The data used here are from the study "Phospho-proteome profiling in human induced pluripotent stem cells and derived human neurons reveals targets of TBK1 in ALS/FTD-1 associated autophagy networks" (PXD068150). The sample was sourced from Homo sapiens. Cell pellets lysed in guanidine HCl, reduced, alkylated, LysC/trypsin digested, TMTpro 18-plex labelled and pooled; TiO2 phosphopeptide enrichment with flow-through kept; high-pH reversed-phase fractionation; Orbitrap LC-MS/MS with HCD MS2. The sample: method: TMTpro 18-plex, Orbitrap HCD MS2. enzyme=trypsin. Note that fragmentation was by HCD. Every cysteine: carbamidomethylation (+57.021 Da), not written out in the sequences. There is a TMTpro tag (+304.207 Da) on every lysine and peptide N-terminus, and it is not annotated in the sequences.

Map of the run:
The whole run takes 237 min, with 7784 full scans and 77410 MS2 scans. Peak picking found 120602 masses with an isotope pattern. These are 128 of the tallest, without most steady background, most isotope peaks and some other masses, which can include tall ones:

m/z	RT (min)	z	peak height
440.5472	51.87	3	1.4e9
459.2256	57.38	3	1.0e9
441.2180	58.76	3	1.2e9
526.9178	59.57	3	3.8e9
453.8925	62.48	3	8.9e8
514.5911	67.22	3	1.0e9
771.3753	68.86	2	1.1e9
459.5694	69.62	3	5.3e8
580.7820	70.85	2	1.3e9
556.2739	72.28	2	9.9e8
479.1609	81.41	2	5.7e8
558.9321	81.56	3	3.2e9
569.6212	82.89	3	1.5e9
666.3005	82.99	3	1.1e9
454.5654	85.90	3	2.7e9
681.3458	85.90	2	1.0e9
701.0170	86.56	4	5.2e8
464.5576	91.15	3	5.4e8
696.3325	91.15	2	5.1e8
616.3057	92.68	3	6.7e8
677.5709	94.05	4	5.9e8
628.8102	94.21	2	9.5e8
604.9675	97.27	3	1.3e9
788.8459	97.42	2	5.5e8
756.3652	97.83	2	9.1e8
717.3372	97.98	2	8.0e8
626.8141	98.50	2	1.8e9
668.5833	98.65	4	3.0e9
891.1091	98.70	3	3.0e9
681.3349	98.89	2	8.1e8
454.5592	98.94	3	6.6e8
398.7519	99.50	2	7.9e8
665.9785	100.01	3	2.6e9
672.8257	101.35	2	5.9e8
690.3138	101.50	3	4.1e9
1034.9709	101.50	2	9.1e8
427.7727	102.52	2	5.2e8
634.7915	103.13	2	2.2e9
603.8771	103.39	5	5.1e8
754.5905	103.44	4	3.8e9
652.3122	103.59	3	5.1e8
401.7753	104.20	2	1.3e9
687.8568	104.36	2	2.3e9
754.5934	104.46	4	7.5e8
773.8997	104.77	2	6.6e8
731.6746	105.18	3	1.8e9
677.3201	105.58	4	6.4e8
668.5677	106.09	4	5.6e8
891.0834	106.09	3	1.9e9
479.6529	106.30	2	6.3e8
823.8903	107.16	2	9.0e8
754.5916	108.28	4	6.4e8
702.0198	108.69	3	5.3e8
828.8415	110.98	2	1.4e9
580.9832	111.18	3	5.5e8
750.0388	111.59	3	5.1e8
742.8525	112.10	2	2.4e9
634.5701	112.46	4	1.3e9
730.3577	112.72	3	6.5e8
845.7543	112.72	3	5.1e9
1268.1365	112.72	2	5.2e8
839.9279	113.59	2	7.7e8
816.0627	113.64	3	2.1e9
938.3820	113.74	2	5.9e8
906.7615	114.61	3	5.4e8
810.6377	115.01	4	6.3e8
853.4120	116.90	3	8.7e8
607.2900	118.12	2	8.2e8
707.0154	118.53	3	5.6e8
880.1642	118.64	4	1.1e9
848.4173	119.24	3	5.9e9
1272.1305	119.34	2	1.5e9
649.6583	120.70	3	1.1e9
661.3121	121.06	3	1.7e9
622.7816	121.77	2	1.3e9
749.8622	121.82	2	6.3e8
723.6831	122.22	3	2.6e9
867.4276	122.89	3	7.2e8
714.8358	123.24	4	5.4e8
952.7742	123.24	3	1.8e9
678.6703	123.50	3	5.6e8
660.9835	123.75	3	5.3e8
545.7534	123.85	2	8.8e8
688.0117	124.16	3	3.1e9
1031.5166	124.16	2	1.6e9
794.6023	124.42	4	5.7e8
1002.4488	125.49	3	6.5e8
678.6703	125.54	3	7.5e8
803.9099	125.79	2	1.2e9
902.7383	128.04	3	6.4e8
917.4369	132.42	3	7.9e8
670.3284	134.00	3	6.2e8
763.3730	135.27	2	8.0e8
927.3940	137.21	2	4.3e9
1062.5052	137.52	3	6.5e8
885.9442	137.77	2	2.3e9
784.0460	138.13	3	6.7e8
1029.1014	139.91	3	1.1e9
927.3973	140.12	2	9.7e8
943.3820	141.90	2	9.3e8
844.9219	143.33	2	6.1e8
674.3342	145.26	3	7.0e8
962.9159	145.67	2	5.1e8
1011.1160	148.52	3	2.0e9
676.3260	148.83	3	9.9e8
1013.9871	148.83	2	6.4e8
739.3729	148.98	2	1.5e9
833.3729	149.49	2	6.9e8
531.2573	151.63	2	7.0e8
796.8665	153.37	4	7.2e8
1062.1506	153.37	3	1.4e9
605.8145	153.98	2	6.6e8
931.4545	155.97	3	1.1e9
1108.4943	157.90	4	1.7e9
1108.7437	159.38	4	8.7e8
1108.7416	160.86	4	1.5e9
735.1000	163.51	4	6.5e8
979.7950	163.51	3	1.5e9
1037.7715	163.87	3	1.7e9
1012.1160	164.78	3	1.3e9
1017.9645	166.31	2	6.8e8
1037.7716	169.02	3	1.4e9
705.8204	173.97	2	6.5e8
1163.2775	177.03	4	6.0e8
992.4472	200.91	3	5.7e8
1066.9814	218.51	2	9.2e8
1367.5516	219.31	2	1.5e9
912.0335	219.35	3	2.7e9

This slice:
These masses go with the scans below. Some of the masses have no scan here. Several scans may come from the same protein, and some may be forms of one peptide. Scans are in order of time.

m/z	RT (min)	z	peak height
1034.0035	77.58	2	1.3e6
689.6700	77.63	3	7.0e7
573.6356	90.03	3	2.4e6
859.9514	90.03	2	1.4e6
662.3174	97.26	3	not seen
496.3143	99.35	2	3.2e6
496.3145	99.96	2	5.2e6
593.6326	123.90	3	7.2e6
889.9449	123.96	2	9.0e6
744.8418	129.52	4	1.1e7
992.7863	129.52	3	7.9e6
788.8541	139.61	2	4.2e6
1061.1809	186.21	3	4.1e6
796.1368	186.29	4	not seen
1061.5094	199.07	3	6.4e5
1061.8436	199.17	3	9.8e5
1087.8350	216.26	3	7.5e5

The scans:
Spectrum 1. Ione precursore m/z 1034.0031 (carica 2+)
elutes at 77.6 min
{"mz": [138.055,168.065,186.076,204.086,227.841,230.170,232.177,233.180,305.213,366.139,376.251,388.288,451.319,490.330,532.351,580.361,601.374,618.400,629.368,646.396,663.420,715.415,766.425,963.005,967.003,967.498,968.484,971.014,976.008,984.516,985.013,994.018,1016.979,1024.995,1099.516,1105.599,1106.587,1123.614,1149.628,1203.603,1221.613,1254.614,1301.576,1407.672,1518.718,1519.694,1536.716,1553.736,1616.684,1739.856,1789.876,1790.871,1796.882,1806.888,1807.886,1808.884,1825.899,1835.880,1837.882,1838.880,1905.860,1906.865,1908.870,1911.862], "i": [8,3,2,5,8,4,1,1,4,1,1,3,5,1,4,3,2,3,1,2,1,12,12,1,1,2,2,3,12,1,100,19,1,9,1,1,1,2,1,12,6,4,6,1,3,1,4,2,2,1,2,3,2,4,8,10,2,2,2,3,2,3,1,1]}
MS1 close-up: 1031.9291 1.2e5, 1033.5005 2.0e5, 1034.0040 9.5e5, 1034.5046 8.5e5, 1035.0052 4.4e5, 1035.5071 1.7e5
Possible sequences: {"ARNS[Phospho]GTQSDGEEK": "98%"}
Protein: LLGL scribble cell polarity complex component 2 (LLGL2, Q6P1M3)
Assigned peaks: cleaved tag 305.21 | b1 376.25 | y1 451.32 | b2 532.35 | y2 580.36 | a3 618.40 | b3-NH3 629.37 | b3 646.40 | b4-H3PO4 715.42 | y4 766.43 | y6 968.48 | p-H3PO4^2 985.01 | p-H2O^2 1025.00 | b7 1099.52 | b9-H3PO4 1203.60 | y9 1254.61 | b9 1301.58 | b12-H3PO4 1518.72 | b12 1616.68

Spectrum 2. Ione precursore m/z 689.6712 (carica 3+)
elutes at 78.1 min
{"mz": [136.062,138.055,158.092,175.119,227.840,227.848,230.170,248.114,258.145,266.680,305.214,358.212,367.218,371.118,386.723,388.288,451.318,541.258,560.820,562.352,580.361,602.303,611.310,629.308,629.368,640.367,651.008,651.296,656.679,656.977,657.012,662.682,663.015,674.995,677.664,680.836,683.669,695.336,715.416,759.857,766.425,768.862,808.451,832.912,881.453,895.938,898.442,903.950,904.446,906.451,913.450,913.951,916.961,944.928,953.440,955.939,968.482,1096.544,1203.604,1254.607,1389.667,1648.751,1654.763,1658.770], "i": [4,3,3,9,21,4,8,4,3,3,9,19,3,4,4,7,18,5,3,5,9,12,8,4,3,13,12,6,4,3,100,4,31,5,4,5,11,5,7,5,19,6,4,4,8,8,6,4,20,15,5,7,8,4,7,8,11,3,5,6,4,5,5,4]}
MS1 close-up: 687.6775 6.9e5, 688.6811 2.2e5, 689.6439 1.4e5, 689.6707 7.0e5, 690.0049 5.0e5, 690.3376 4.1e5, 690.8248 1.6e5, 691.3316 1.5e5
Same neutral mass as scan 1, at another charge and at about the same time. Shared peaks include scan 1's y1, y2, y4, y6 and y9.
Possible sequences: {"ARNS[Phospho]GTQSDGEEK": "99%"}
Protein: LLGL scribble cell polarity complex component 2 (LLGL2, Q6P1M3)
Assigned peaks: b2^2 266.68 | cleaved tag 305.21 | b4-H3PO4^2 358.21 | b5-H3PO4^2 386.72 | y1 451.32 | b7-H2O^2 541.26 | y2-H2O 562.35 | y2 580.36 | b9-H3PO4^2 602.30 | b3-NH3 629.37 | b9^2 651.30 | p-H3PO4^3 657.01 | p-H2O^3 683.67 | b11-H3PO4^2 695.34 | b4-H3PO4 715.42 | b12-H3PO4^2 759.86 | y4 766.43 | y5 881.45 | y6 968.48 | y7 1096.54 | b9-H3PO4 1203.60 | y9 1254.61 | b11-H3PO4 1389.67

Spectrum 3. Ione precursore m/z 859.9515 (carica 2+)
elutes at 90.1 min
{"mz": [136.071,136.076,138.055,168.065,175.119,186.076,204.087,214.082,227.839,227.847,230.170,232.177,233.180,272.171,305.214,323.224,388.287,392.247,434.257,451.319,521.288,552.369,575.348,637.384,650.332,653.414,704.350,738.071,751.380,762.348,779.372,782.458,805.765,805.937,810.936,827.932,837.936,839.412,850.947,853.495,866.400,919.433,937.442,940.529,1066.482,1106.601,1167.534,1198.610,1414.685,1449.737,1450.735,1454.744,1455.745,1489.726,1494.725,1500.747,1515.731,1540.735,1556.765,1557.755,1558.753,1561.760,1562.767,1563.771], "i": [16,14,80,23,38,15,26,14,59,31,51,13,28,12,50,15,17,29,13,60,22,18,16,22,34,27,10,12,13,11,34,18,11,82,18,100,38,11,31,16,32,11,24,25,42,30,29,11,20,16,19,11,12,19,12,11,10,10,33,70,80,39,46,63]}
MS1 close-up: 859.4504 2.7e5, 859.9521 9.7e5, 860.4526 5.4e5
Possible sequences: {"SEEESAETTK": "99%"}
Protein: ATP-dependent RNA helicase DDX18 (DDX18, Q9NVP1)
Assigned peaks: cleaved tag 305.21 | b1 392.25 | y1 451.32 | b2 521.29 | y2 552.37 | b3 650.33 | y3 653.41 | a4 751.38 | b4 779.37 | y4 782.46 | p-H2O^2 850.95 | y5 853.50 | b5 866.40 | b6-H2O 919.43 | b6 937.44 | y6 940.53 | b7 1066.48 | b8 1167.53 | y8 1198.61

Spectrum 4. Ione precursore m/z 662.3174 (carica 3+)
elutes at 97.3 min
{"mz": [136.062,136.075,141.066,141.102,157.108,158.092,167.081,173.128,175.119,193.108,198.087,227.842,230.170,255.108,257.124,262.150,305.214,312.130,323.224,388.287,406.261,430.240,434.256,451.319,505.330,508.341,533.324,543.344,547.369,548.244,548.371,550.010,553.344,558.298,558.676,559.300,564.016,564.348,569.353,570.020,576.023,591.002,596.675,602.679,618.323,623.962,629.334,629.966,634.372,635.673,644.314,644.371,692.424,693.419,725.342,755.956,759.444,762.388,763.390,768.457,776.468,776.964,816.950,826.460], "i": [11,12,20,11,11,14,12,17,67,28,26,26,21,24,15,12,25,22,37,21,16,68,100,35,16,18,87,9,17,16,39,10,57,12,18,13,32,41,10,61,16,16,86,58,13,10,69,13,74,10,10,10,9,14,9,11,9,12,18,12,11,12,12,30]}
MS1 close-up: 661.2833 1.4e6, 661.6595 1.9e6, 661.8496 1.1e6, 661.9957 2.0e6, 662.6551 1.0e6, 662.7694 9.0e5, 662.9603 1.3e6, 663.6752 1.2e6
Possible sequences: no confident match

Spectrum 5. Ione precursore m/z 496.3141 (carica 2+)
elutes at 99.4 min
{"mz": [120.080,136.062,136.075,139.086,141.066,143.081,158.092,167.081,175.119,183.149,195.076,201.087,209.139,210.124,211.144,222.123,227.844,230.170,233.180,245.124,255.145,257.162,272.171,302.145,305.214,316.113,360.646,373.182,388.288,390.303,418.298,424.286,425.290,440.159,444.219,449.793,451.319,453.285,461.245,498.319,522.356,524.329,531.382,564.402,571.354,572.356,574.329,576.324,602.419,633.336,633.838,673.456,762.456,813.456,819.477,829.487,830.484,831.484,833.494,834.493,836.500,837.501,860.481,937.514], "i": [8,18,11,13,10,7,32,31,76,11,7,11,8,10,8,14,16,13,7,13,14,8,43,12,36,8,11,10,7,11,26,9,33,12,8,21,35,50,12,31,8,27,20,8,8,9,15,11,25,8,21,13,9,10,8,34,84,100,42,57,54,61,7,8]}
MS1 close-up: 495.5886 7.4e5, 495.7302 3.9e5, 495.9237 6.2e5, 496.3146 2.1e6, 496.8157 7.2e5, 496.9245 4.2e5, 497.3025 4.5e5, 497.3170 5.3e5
Possible sequences: {"IIAAGSR": "85%", "ILAAGSR": "10%"}
Protein: LLGL scribble cell polarity complex component 2 (LLGL2, Q6P1M3) (or a close relative)
Assigned peaks (best match): y1-NH3 158.09 | y1 175.12 | y5-H2O^2 222.12 | y2-NH3 245.12 | y3-NH3 302.15 | cleaved tag 305.21 | y4-NH3 373.18 | a1 390.30 | b1 418.30 | y5-NH3 444.22 | y5 461.25 | b2 531.38 | y6 574.33 | b3 602.42 | b4 673.46

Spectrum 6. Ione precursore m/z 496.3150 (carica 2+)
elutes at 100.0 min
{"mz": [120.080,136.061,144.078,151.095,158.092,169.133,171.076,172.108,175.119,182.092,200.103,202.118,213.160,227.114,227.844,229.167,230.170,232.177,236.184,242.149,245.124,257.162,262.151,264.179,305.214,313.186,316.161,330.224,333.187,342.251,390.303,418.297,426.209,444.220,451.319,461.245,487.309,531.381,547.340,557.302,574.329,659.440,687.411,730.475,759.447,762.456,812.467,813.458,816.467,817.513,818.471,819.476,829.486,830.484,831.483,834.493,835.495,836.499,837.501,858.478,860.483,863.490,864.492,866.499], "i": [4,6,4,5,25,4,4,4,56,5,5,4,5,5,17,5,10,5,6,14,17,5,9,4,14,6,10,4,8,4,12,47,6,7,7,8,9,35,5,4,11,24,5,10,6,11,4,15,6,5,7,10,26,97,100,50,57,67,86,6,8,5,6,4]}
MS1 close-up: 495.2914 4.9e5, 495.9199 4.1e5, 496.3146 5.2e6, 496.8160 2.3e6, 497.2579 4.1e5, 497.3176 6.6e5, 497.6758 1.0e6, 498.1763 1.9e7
Possible sequences: {"IIAGASR": "60%", "IIAAGSR": "10%", "anything else": "30%"}
Assigned peaks (best match): y1-NH3 158.09 | y1 175.12 | internal-AGA 200.10 | internal-IAG 242.15 | y2-NH3 245.12 | y2 262.15 | cleaved tag 305.21 | internal-IAGA 313.19 | y3-NH3 316.16 | y3 333.19 | a1 390.30 | b1 418.30 | y5-NH3 444.22 | y5 461.25 | p-H2O^2 487.31 | b2 531.38 | y6-NH3 557.30 | y6 574.33 | b4 659.44 | b5 730.48 | b6 817.51

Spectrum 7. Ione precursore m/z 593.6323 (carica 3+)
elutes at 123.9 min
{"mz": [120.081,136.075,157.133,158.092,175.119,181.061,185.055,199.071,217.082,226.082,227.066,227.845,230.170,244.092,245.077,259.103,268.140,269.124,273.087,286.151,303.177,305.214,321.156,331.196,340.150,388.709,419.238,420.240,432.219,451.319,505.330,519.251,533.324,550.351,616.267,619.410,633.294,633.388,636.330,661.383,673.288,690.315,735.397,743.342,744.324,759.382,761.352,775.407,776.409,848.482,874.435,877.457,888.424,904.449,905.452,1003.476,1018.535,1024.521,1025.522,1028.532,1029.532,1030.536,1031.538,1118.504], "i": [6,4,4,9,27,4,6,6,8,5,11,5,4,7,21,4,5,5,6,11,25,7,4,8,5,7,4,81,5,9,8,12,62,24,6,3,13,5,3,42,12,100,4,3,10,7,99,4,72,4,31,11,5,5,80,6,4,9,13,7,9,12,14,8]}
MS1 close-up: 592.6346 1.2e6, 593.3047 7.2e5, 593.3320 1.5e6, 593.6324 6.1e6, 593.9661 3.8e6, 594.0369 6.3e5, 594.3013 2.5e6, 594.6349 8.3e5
Possible sequences: {"DLQDELAGNSEQR": "99%"}
Protein: Structural maintenance of chromosomes protein 3 (SMC3, Q9UQE7)
Assigned peaks: y1-NH3 158.09 | y1 175.12 | internal-SE-H2O 199.07 | internal-SE 217.08 | internal-DE-H2O 227.07 | internal-QD 244.09 | internal-DE 245.08 | internal-GNS 259.10 | y2-NH3 286.15 | y2 303.18 | cleaved tag 305.21 | b1 420.24 | y3 432.22 | a2 505.33 | y4 519.25 | b2 533.32 | y5-NH3 616.27 | y5 633.29 | a3 633.39 | b3 661.38 | y6-NH3 673.29 | y6 690.32 | y7-H2O 743.34 | y7-NH3 744.32 | b4-NH3 759.38 | y7 761.35 | b4 776.41 | y8 874.44 | a5 877.46 | b5-NH3 888.42 | b5 905.45 | y9 1003.48 | b6 1018.54 | y10 1118.50

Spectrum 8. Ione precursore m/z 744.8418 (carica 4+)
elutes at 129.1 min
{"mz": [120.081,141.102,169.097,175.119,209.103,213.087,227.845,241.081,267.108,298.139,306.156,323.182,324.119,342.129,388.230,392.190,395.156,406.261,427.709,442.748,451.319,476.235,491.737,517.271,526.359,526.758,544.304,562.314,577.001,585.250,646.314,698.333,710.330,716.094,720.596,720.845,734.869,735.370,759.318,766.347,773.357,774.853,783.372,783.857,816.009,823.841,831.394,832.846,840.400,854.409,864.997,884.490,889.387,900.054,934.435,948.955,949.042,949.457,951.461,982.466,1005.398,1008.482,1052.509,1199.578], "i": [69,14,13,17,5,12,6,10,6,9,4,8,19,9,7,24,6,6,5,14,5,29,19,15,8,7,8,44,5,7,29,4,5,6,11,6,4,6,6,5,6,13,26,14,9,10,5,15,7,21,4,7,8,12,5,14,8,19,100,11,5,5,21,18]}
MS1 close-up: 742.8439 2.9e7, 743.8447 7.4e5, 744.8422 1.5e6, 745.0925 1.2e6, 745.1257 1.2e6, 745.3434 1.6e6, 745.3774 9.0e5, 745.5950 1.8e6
Possible sequences: {"TSS[Phospho]PRS[Phospho]PPSSSEIFTPAHEENVR": "75%", "TS[Phospho]SPRS[Phospho]PPSSSEIFTPAHEENVR": "20%"}
Protein: Mapk-regulated corepressor-interacting protein 1 (MCRIP1, C9JLW8)
Assigned peaks (best match): imm F 120.08 | internal-PA-CO 141.10 | internal-PA 169.10 | y1 175.12 | internal-AH 209.10 | internal-HE 267.11 | internal-PAH 306.16 | y3 388.23 | y6^2 392.19 | b1 406.26 | y7^2 427.71 | y8^2 476.24 | b6-H3PO4^2 491.74 | y4 517.27 | y9^2 526.76 | b3-H3PO4 562.31 | internal-PPSSSE 585.25 | y5 646.31 | b11-H2O^2 759.32 | y6-NH3 766.35 | y6 783.37 | b12-H3PO4^2 783.86 | b12-H2O^2 823.84 | b12^2 832.85 | b13-H3PO4^2 840.40 | y7 854.41 | b13^2 889.39 | y8-NH3 934.44 | y17^2 948.96 | y17^2 13C 949.46 | y8 951.46 | b6-H3PO4 982.47 | y9 1052.51 | y10 1199.58

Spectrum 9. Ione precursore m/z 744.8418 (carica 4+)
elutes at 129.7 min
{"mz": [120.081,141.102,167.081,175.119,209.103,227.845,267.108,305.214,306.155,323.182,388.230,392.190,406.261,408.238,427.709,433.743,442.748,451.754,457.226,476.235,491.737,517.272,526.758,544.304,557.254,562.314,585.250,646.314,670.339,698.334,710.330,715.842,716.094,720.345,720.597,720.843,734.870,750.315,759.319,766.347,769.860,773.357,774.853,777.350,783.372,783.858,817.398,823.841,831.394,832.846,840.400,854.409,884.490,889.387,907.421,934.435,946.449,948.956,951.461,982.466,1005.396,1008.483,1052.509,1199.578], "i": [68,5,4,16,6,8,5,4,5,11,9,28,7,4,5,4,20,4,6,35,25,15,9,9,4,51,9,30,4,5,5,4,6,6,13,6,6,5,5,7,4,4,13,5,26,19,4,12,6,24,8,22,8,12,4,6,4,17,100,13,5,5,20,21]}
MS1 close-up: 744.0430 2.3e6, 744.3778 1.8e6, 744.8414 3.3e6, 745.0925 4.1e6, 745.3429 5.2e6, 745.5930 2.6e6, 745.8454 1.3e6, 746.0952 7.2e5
Possible sequences: {"TSS[Phospho]PRS[Phospho]PPSSSEIFTPAHEENVR": "75%", "TS[Phospho]SPRS[Phospho]PPSSSEIFTPAHEENVR": "20%"}
Protein: Mapk-regulated corepressor-interacting protein 1 (MCRIP1, C9JLW8)
Assigned peaks (best match): imm F 120.08 | y1 175.12 | internal-AH 209.10 | internal-HE 267.11 | cleaved tag 305.21 | internal-PAH 306.16 | y3 388.23 | y6^2 392.19 | b1 406.26 | b5-H3PO4^2 408.24 | y7^2 427.71 | b5^2 457.23 | y8^2 476.24 | b6-H3PO4^2 491.74 | y4 517.27 | y9^2 526.76 | b3-H3PO4 562.31 | internal-PPSSSE 585.25 | y5 646.31 | p-H3PO4^4 720.35 | p-H3PO4^4 13C 720.60 | p-H3PO4^4 13C2 720.84 | b11-H2O^2 759.32 | y6-NH3 766.35 | y6 783.37 | b12-H3PO4^2 783.86 | b12-H2O^2 823.84 | b12^2 832.85 | b13-H3PO4^2 840.40 | y7 854.41 | b13^2 889.39 | y8-NH3 934.44 | y17^2 948.96 | y8 951.46 | b6-H3PO4 982.47 | y9 1052.51 | y10 1199.58

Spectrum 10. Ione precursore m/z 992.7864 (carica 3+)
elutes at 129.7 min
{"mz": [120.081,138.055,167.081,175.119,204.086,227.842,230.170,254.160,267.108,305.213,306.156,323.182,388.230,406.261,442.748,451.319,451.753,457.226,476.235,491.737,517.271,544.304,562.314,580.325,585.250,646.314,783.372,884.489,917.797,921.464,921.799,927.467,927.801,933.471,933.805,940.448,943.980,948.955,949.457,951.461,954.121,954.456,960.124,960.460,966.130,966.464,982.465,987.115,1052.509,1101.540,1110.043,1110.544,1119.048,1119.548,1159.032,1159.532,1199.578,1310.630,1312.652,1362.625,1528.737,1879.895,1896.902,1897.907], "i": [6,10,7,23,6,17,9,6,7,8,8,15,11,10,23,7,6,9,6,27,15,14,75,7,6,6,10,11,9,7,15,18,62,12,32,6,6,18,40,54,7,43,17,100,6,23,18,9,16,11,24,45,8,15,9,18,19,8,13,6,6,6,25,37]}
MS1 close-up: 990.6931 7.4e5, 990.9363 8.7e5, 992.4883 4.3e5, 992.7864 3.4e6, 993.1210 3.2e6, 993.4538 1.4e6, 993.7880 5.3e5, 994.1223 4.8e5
Possible sequences: {"TSS[Phospho]PRS[Phospho]PPSSSEIFTPAHEENVR": "95%"}
Protein: Mapk-regulated corepressor-interacting protein 1 (MCRIP1, C9JLW8)
Assigned peaks: imm F 120.08 | y1 175.12 | cleaved tag 305.21 | internal-PAH 306.16 | y3 388.23 | b1 406.26 | b5^2 457.23 | y8^2 476.24 | b6-H3PO4^2 491.74 | y4 517.27 | b3-H3PO4 562.31 | internal-PPSSSE 585.25 | y5 646.31 | y6 783.37 | y17-NH3^2 940.45 | y17^2 948.96 | y17^2 13C 949.46 | y8 951.46 | p-H3PO4^3 960.12 | b6-H3PO4 982.47 | p-NH3^3 987.12 | y9 1052.51 | y20-H3PO4^2 1110.04 | y20-H3PO4^2 13C 1110.54 | y20^2 1159.03 | y20^2 13C 1159.53 | y10 1199.58 | y11 1312.65 | y13 1528.74 | y17 1896.90 | y17 13C 1897.91

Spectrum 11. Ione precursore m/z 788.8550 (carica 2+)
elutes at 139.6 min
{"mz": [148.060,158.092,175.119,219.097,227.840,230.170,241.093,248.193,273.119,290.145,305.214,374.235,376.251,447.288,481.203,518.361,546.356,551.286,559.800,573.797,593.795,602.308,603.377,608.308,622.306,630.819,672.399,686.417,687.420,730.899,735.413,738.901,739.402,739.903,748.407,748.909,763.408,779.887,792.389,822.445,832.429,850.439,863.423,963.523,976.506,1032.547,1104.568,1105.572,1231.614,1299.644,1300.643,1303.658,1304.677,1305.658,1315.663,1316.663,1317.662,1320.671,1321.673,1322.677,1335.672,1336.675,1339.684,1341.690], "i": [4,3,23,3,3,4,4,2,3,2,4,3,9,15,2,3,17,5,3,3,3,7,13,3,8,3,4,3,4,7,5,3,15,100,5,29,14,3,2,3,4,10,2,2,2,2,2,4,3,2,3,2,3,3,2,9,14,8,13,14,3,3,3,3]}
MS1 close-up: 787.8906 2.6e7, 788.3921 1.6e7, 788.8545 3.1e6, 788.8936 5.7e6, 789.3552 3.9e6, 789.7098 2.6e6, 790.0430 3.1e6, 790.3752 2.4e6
Possible sequences: {"AAVGCSLS[Phospho]NGGAE": "99%"}
Protein: LLGL scribble cell polarity complex component 2 (LLGL2, Q6P1M3)
Assigned peaks: y1 148.06 | y2 219.10 | cleaved tag 305.21 | b1 376.25 | b2 447.29 | a3 518.36 | b3 546.36 | b4 603.38 | a5 735.41 | b5 763.41 | a6 822.45 | b6-H2O 832.43 | b6 850.44 | b7 963.52 | b8-H3PO4 1032.55

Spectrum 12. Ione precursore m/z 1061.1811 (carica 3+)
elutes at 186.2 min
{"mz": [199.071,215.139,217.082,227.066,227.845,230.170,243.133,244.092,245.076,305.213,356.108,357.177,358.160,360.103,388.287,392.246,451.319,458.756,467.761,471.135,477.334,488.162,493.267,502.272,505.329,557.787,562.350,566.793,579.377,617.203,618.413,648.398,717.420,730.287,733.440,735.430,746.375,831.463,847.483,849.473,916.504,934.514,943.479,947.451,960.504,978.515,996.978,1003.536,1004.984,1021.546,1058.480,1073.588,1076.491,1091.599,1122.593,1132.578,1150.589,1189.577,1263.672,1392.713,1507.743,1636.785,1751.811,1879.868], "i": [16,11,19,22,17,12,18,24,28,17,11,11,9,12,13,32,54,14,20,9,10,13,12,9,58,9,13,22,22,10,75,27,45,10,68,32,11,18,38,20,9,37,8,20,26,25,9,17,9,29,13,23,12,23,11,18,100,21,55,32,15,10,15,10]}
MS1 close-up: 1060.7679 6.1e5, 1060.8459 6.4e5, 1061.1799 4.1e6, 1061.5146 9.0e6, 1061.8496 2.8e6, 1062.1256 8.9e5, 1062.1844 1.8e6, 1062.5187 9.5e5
Possible sequences: {"SLIDNSSEIEDEDQILENSS[Phospho]QK": "99%"}
Protein: Fanconi-associated nuclease 1 (FAN1, Q9Y2M0)
Assigned peaks: internal-SE-H2O 199.07 | internal-EI-CO 215.14 | internal-SE 217.08 | internal-ED-H2O 227.07 | internal-EI 243.13 | internal-DQ 244.09 | internal-ED 245.08 | cleaved tag 305.21 | internal-DQI 357.18 | internal-IED 358.16 | internal-DED 360.10 | b1 392.25 | y1 451.32 | a2 477.33 | internal-DEDQ 488.16 | b2 505.33 | y2-NH3 562.35 | y2 579.38 | b3 618.41 | y3-H3PO4 648.40 | b4 733.44 | y4-H3PO4 735.43 | y3 746.38 | b5 847.48 | y5-H3PO4 849.47 | b6-H2O 916.50 | b6 934.51 | y5 947.45 | y6-H3PO4 978.52 | b7-H2O 1003.54 | b7 1021.55 | y6-H2O 1058.48 | y6 1076.49 | y7-H3PO4 1091.60 | a8 1122.59 | b8-H2O 1132.58 | b8 1150.59 | y7 1189.58 | b9 1263.67 | b10 1392.71 | b11 1507.74 | b12 1636.79 | b13 1751.81 | b14 1879.87

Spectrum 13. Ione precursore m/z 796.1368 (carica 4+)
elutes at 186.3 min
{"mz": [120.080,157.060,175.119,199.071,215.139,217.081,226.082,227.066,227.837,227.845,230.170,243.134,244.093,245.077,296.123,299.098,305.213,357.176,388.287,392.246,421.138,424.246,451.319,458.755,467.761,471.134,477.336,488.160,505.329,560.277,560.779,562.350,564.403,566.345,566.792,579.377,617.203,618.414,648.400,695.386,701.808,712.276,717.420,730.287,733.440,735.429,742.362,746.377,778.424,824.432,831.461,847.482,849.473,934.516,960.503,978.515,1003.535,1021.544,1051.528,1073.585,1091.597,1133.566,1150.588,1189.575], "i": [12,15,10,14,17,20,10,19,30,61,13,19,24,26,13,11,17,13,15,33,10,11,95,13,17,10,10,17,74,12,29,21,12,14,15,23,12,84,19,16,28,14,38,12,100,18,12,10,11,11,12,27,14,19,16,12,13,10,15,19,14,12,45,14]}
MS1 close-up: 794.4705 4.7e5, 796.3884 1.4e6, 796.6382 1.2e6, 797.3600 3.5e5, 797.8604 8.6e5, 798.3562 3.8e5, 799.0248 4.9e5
The same neutral mass as scan 12, at another charge and at about the same time. Recurring here: that scan's b5, b6, b7, b8, y1, y2, y3 and y7.
Possible sequences: {"SLIDNSSEIEDEDQILENSS[Phospho]QK": "98%"}
Protein: Fanconi-associated nuclease 1 (FAN1, Q9Y2M0)
Assigned peaks: internal-SE-H2O 199.07 | internal-EI-CO 215.14 | internal-SE 217.08 | internal-ED-H2O 227.07 | internal-EI 243.13 | internal-DQ 244.09 | internal-ED 245.08 | cleaved tag 305.21 | internal-DQI 357.18 | b1 392.25 | y1 451.32 | a2 477.34 | internal-DEDQ 488.16 | b2 505.33 | y2-NH3 562.35 | y2 579.38 | b3 618.41 | y3-H3PO4 648.40 | b4 733.44 | y4-H3PO4 735.43 | y3 746.38 | b5 847.48 | y5-H3PO4 849.47 | b6 934.52 | y6-H3PO4 978.52 | b7-H2O 1003.54 | b7 1021.54 | y7-H3PO4 1091.60 | b8-NH3 1133.57 | b8 1150.59 | y7 1189.58

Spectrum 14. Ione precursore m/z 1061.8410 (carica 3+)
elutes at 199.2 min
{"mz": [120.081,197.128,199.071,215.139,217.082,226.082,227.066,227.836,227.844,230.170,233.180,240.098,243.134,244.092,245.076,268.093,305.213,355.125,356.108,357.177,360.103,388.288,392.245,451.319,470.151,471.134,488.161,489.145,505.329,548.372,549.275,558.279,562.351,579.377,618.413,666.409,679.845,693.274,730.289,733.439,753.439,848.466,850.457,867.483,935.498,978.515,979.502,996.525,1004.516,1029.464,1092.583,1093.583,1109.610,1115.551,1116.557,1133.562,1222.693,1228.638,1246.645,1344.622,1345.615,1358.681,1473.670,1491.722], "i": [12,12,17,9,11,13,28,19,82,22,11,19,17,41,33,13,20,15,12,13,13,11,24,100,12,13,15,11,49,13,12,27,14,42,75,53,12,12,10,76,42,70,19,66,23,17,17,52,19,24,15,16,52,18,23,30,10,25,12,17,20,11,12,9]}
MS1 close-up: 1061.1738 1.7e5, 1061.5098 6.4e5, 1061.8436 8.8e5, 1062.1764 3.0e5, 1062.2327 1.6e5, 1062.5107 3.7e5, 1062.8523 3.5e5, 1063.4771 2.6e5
Possible sequences: {"SLIDN[Deamidated]S[Phospho]SEIEDEDQILENSSQK at M+1": "90%"}
Protein: Fanconi-associated nuclease 1 (FAN1, Q9Y2M0)
Assigned peaks: internal-SE-H2O 199.07 | internal-EI-CO 215.14 | internal-SE 217.08 | internal-ED-H2O 227.07 | internal-EI 243.13 | internal-DQ 244.09 | internal-ED 245.08 | cleaved tag 305.21 | internal-DQI 357.18 | internal-DED 360.10 | b1 392.25 | y1 451.32 | internal-DEDQ 488.16 | internal-EDED 489.15 | b2 505.33 | y2-NH3 562.35 | y2 579.38 | b3 618.41 | y3 666.41 | b4 733.44 | y4 753.44 | b5 848.47 | y5-NH3 850.46 | y5 867.48 | y6-H2O 978.52 | y6-NH3 979.50 | y6 996.53 | b7-H3PO4 1004.52 | y7-NH3 1092.58 | y7-NH3 13C 1093.58 | y7 1109.61 | b8-H3PO4 1133.56 | y8 1222.69 | b9-H3PO4 1246.65 | b9 1344.62 | b9 13C 1345.62 | b10 1473.67

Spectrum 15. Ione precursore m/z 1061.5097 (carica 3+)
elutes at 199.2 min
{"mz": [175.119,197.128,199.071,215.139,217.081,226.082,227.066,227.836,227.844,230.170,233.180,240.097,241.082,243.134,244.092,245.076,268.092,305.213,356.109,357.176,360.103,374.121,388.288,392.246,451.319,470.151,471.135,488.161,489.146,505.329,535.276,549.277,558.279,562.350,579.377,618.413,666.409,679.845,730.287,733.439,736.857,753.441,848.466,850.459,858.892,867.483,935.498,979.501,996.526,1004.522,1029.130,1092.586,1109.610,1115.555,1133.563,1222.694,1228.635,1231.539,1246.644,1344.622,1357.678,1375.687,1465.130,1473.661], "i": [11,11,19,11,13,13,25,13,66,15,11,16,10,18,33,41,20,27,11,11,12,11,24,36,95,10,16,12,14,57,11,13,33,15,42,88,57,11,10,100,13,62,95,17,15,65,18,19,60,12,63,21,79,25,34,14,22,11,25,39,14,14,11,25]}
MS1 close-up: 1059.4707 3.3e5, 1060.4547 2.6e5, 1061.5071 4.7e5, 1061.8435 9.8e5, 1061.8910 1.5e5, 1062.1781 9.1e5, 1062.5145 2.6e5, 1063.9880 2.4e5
Against scan 12, this peptide measures about 0.99 Da heavier. Shared peaks include that scan's b1, b2, b3, b4, y1 and y2. Shifted by that mass: scan 12's b5 to 848.47.
Possible sequences: {"SLIDN[Deamidated]S[Phospho]SEIEDEDQILENSSQK": "90%"}
Protein: Fanconi-associated nuclease 1 (FAN1, Q9Y2M0)
Assigned peaks: internal-SE-H2O 199.07 | internal-EI-CO 215.14 | internal-SE 217.08 | internal-ED-H2O 227.07 | internal-EI 243.13 | internal-DQ 244.09 | internal-ED 245.08 | cleaved tag 305.21 | internal-EDE-H2O 356.11 | internal-DQI 357.18 | internal-DED 360.10 | internal-EDE 374.12 | b1 392.25 | y1 451.32 | internal-DEDQ 488.16 | internal-EDED 489.15 | b2 505.33 | y2-NH3 562.35 | y2 579.38 | b3 618.41 | y3 666.41 | b4 733.44 | y4 753.44 | b5 848.47 | y5-NH3 850.46 | y5 867.48 | y6-NH3 979.50 | y6 996.53 | b7-H3PO4 1004.52 | y7-NH3 1092.59 | y7 1109.61 | b8-H3PO4 1133.56 | y8 1222.69 | b8 1231.54 | b9-H3PO4 1246.64 | b9 1344.62 | b10-H3PO4 1375.69 | b10 1473.66

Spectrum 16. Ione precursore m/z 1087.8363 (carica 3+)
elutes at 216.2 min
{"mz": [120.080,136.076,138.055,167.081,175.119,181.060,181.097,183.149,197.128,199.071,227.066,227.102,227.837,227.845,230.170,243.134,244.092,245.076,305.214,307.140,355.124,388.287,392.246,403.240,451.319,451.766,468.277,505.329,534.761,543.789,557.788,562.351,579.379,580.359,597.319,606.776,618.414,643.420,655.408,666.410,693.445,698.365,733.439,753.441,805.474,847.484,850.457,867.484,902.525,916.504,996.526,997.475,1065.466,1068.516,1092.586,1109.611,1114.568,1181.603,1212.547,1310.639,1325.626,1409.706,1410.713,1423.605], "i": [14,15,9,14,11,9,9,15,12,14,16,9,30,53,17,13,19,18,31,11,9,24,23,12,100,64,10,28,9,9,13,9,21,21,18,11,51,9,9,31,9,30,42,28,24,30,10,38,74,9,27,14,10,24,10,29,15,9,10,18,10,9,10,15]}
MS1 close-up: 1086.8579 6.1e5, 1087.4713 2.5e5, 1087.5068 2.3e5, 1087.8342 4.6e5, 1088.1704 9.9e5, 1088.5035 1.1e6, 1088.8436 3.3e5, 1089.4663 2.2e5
Relative to scan 12, the neutral mass is about 79.97 Da heavier. The peaks in common include scan 12's b1, b2, b3, b4, b5, y1 and y2.
Possible sequences: {"SLIDNS[Phospho]S[Phospho]EIEDEDQILENSSQK": "99%"}
Protein: Fanconi-associated nuclease 1 (FAN1, Q9Y2M0)
Assigned peaks: internal-ED-H2O 227.07 | internal-EI 243.13 | internal-DQ 244.09 | internal-ED 245.08 | cleaved tag 305.21 | b1 392.25 | y1 451.32 | b2 505.33 | y2-NH3 562.35 | y2 579.38 | b3 618.41 | y3 666.41 | b4 733.44 | y4 753.44 | b5 847.48 | y5-NH3 850.46 | y5 867.48 | b6-H3PO4 916.50 | y6 996.53 | y7-NH3 1092.59 | y7 1109.61 | b8-H3PO4 1212.55 | b9-H3PO4 1325.63 | b9 1423.61

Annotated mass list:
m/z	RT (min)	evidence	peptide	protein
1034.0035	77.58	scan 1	ARNS[Phospho]GTQSDGEEK	LLGL2
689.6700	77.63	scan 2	ARNS[Phospho]GTQSDGEEK	LLGL2
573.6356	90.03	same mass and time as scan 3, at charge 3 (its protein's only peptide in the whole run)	SEEESAETTK	DDX18 (rests on one peptide)
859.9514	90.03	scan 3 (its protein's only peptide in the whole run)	SEEESAETTK	DDX18 (rests on one peptide)
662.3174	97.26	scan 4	unlabelled	-
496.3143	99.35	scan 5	IIAAGSR	LLGL2 (or a close relative)
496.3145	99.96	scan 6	IIAGASR (uncertain)	-
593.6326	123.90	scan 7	DLQDELAGNSEQR	SMC3
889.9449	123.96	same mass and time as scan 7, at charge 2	DLQDELAGNSEQR	SMC3
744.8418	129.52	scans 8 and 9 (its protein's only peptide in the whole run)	TSS[Phospho]PRS[Phospho]PPSSSEIFTPAHEENVR (site uncertain)	MCRIP1 (rests on one peptide)
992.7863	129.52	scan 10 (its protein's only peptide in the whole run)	TSS[Phospho]PRS[Phospho]PPSSSEIFTPAHEENVR	MCRIP1 (rests on one peptide)
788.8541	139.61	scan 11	AAVGCSLS[Phospho]NGGAE	LLGL2
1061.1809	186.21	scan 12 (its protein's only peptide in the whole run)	SLIDNSSEIEDEDQILENSS[Phospho]QK	FAN1 (rests on one peptide)
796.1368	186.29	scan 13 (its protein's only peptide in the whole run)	SLIDNSSEIEDEDQILENSS[Phospho]QK	FAN1 (rests on one peptide)
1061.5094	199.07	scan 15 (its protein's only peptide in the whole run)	SLIDN[Deamidated]S[Phospho]SEIEDEDQILENSSQK	FAN1 (rests on one peptide)
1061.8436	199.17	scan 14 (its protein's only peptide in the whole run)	SLIDN[Deamidated]S[Phospho]SEIEDEDQILENSSQK at M+1	FAN1 (rests on one peptide)
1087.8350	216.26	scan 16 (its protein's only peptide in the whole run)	SLIDNS[Phospho]S[Phospho]EIEDEDQILENSSQK	FAN1 (rests on one peptide)

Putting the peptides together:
- Scans 1, 2, 5 and 11: 3 peptides of LLGL scribble cell polarity complex component 2 (LLGL2, Q6P1M3). These scans cover residues 404-410, 958-970 and 1008-1020 of its 1020 residues. 1 of the peptides could also come from a close relative.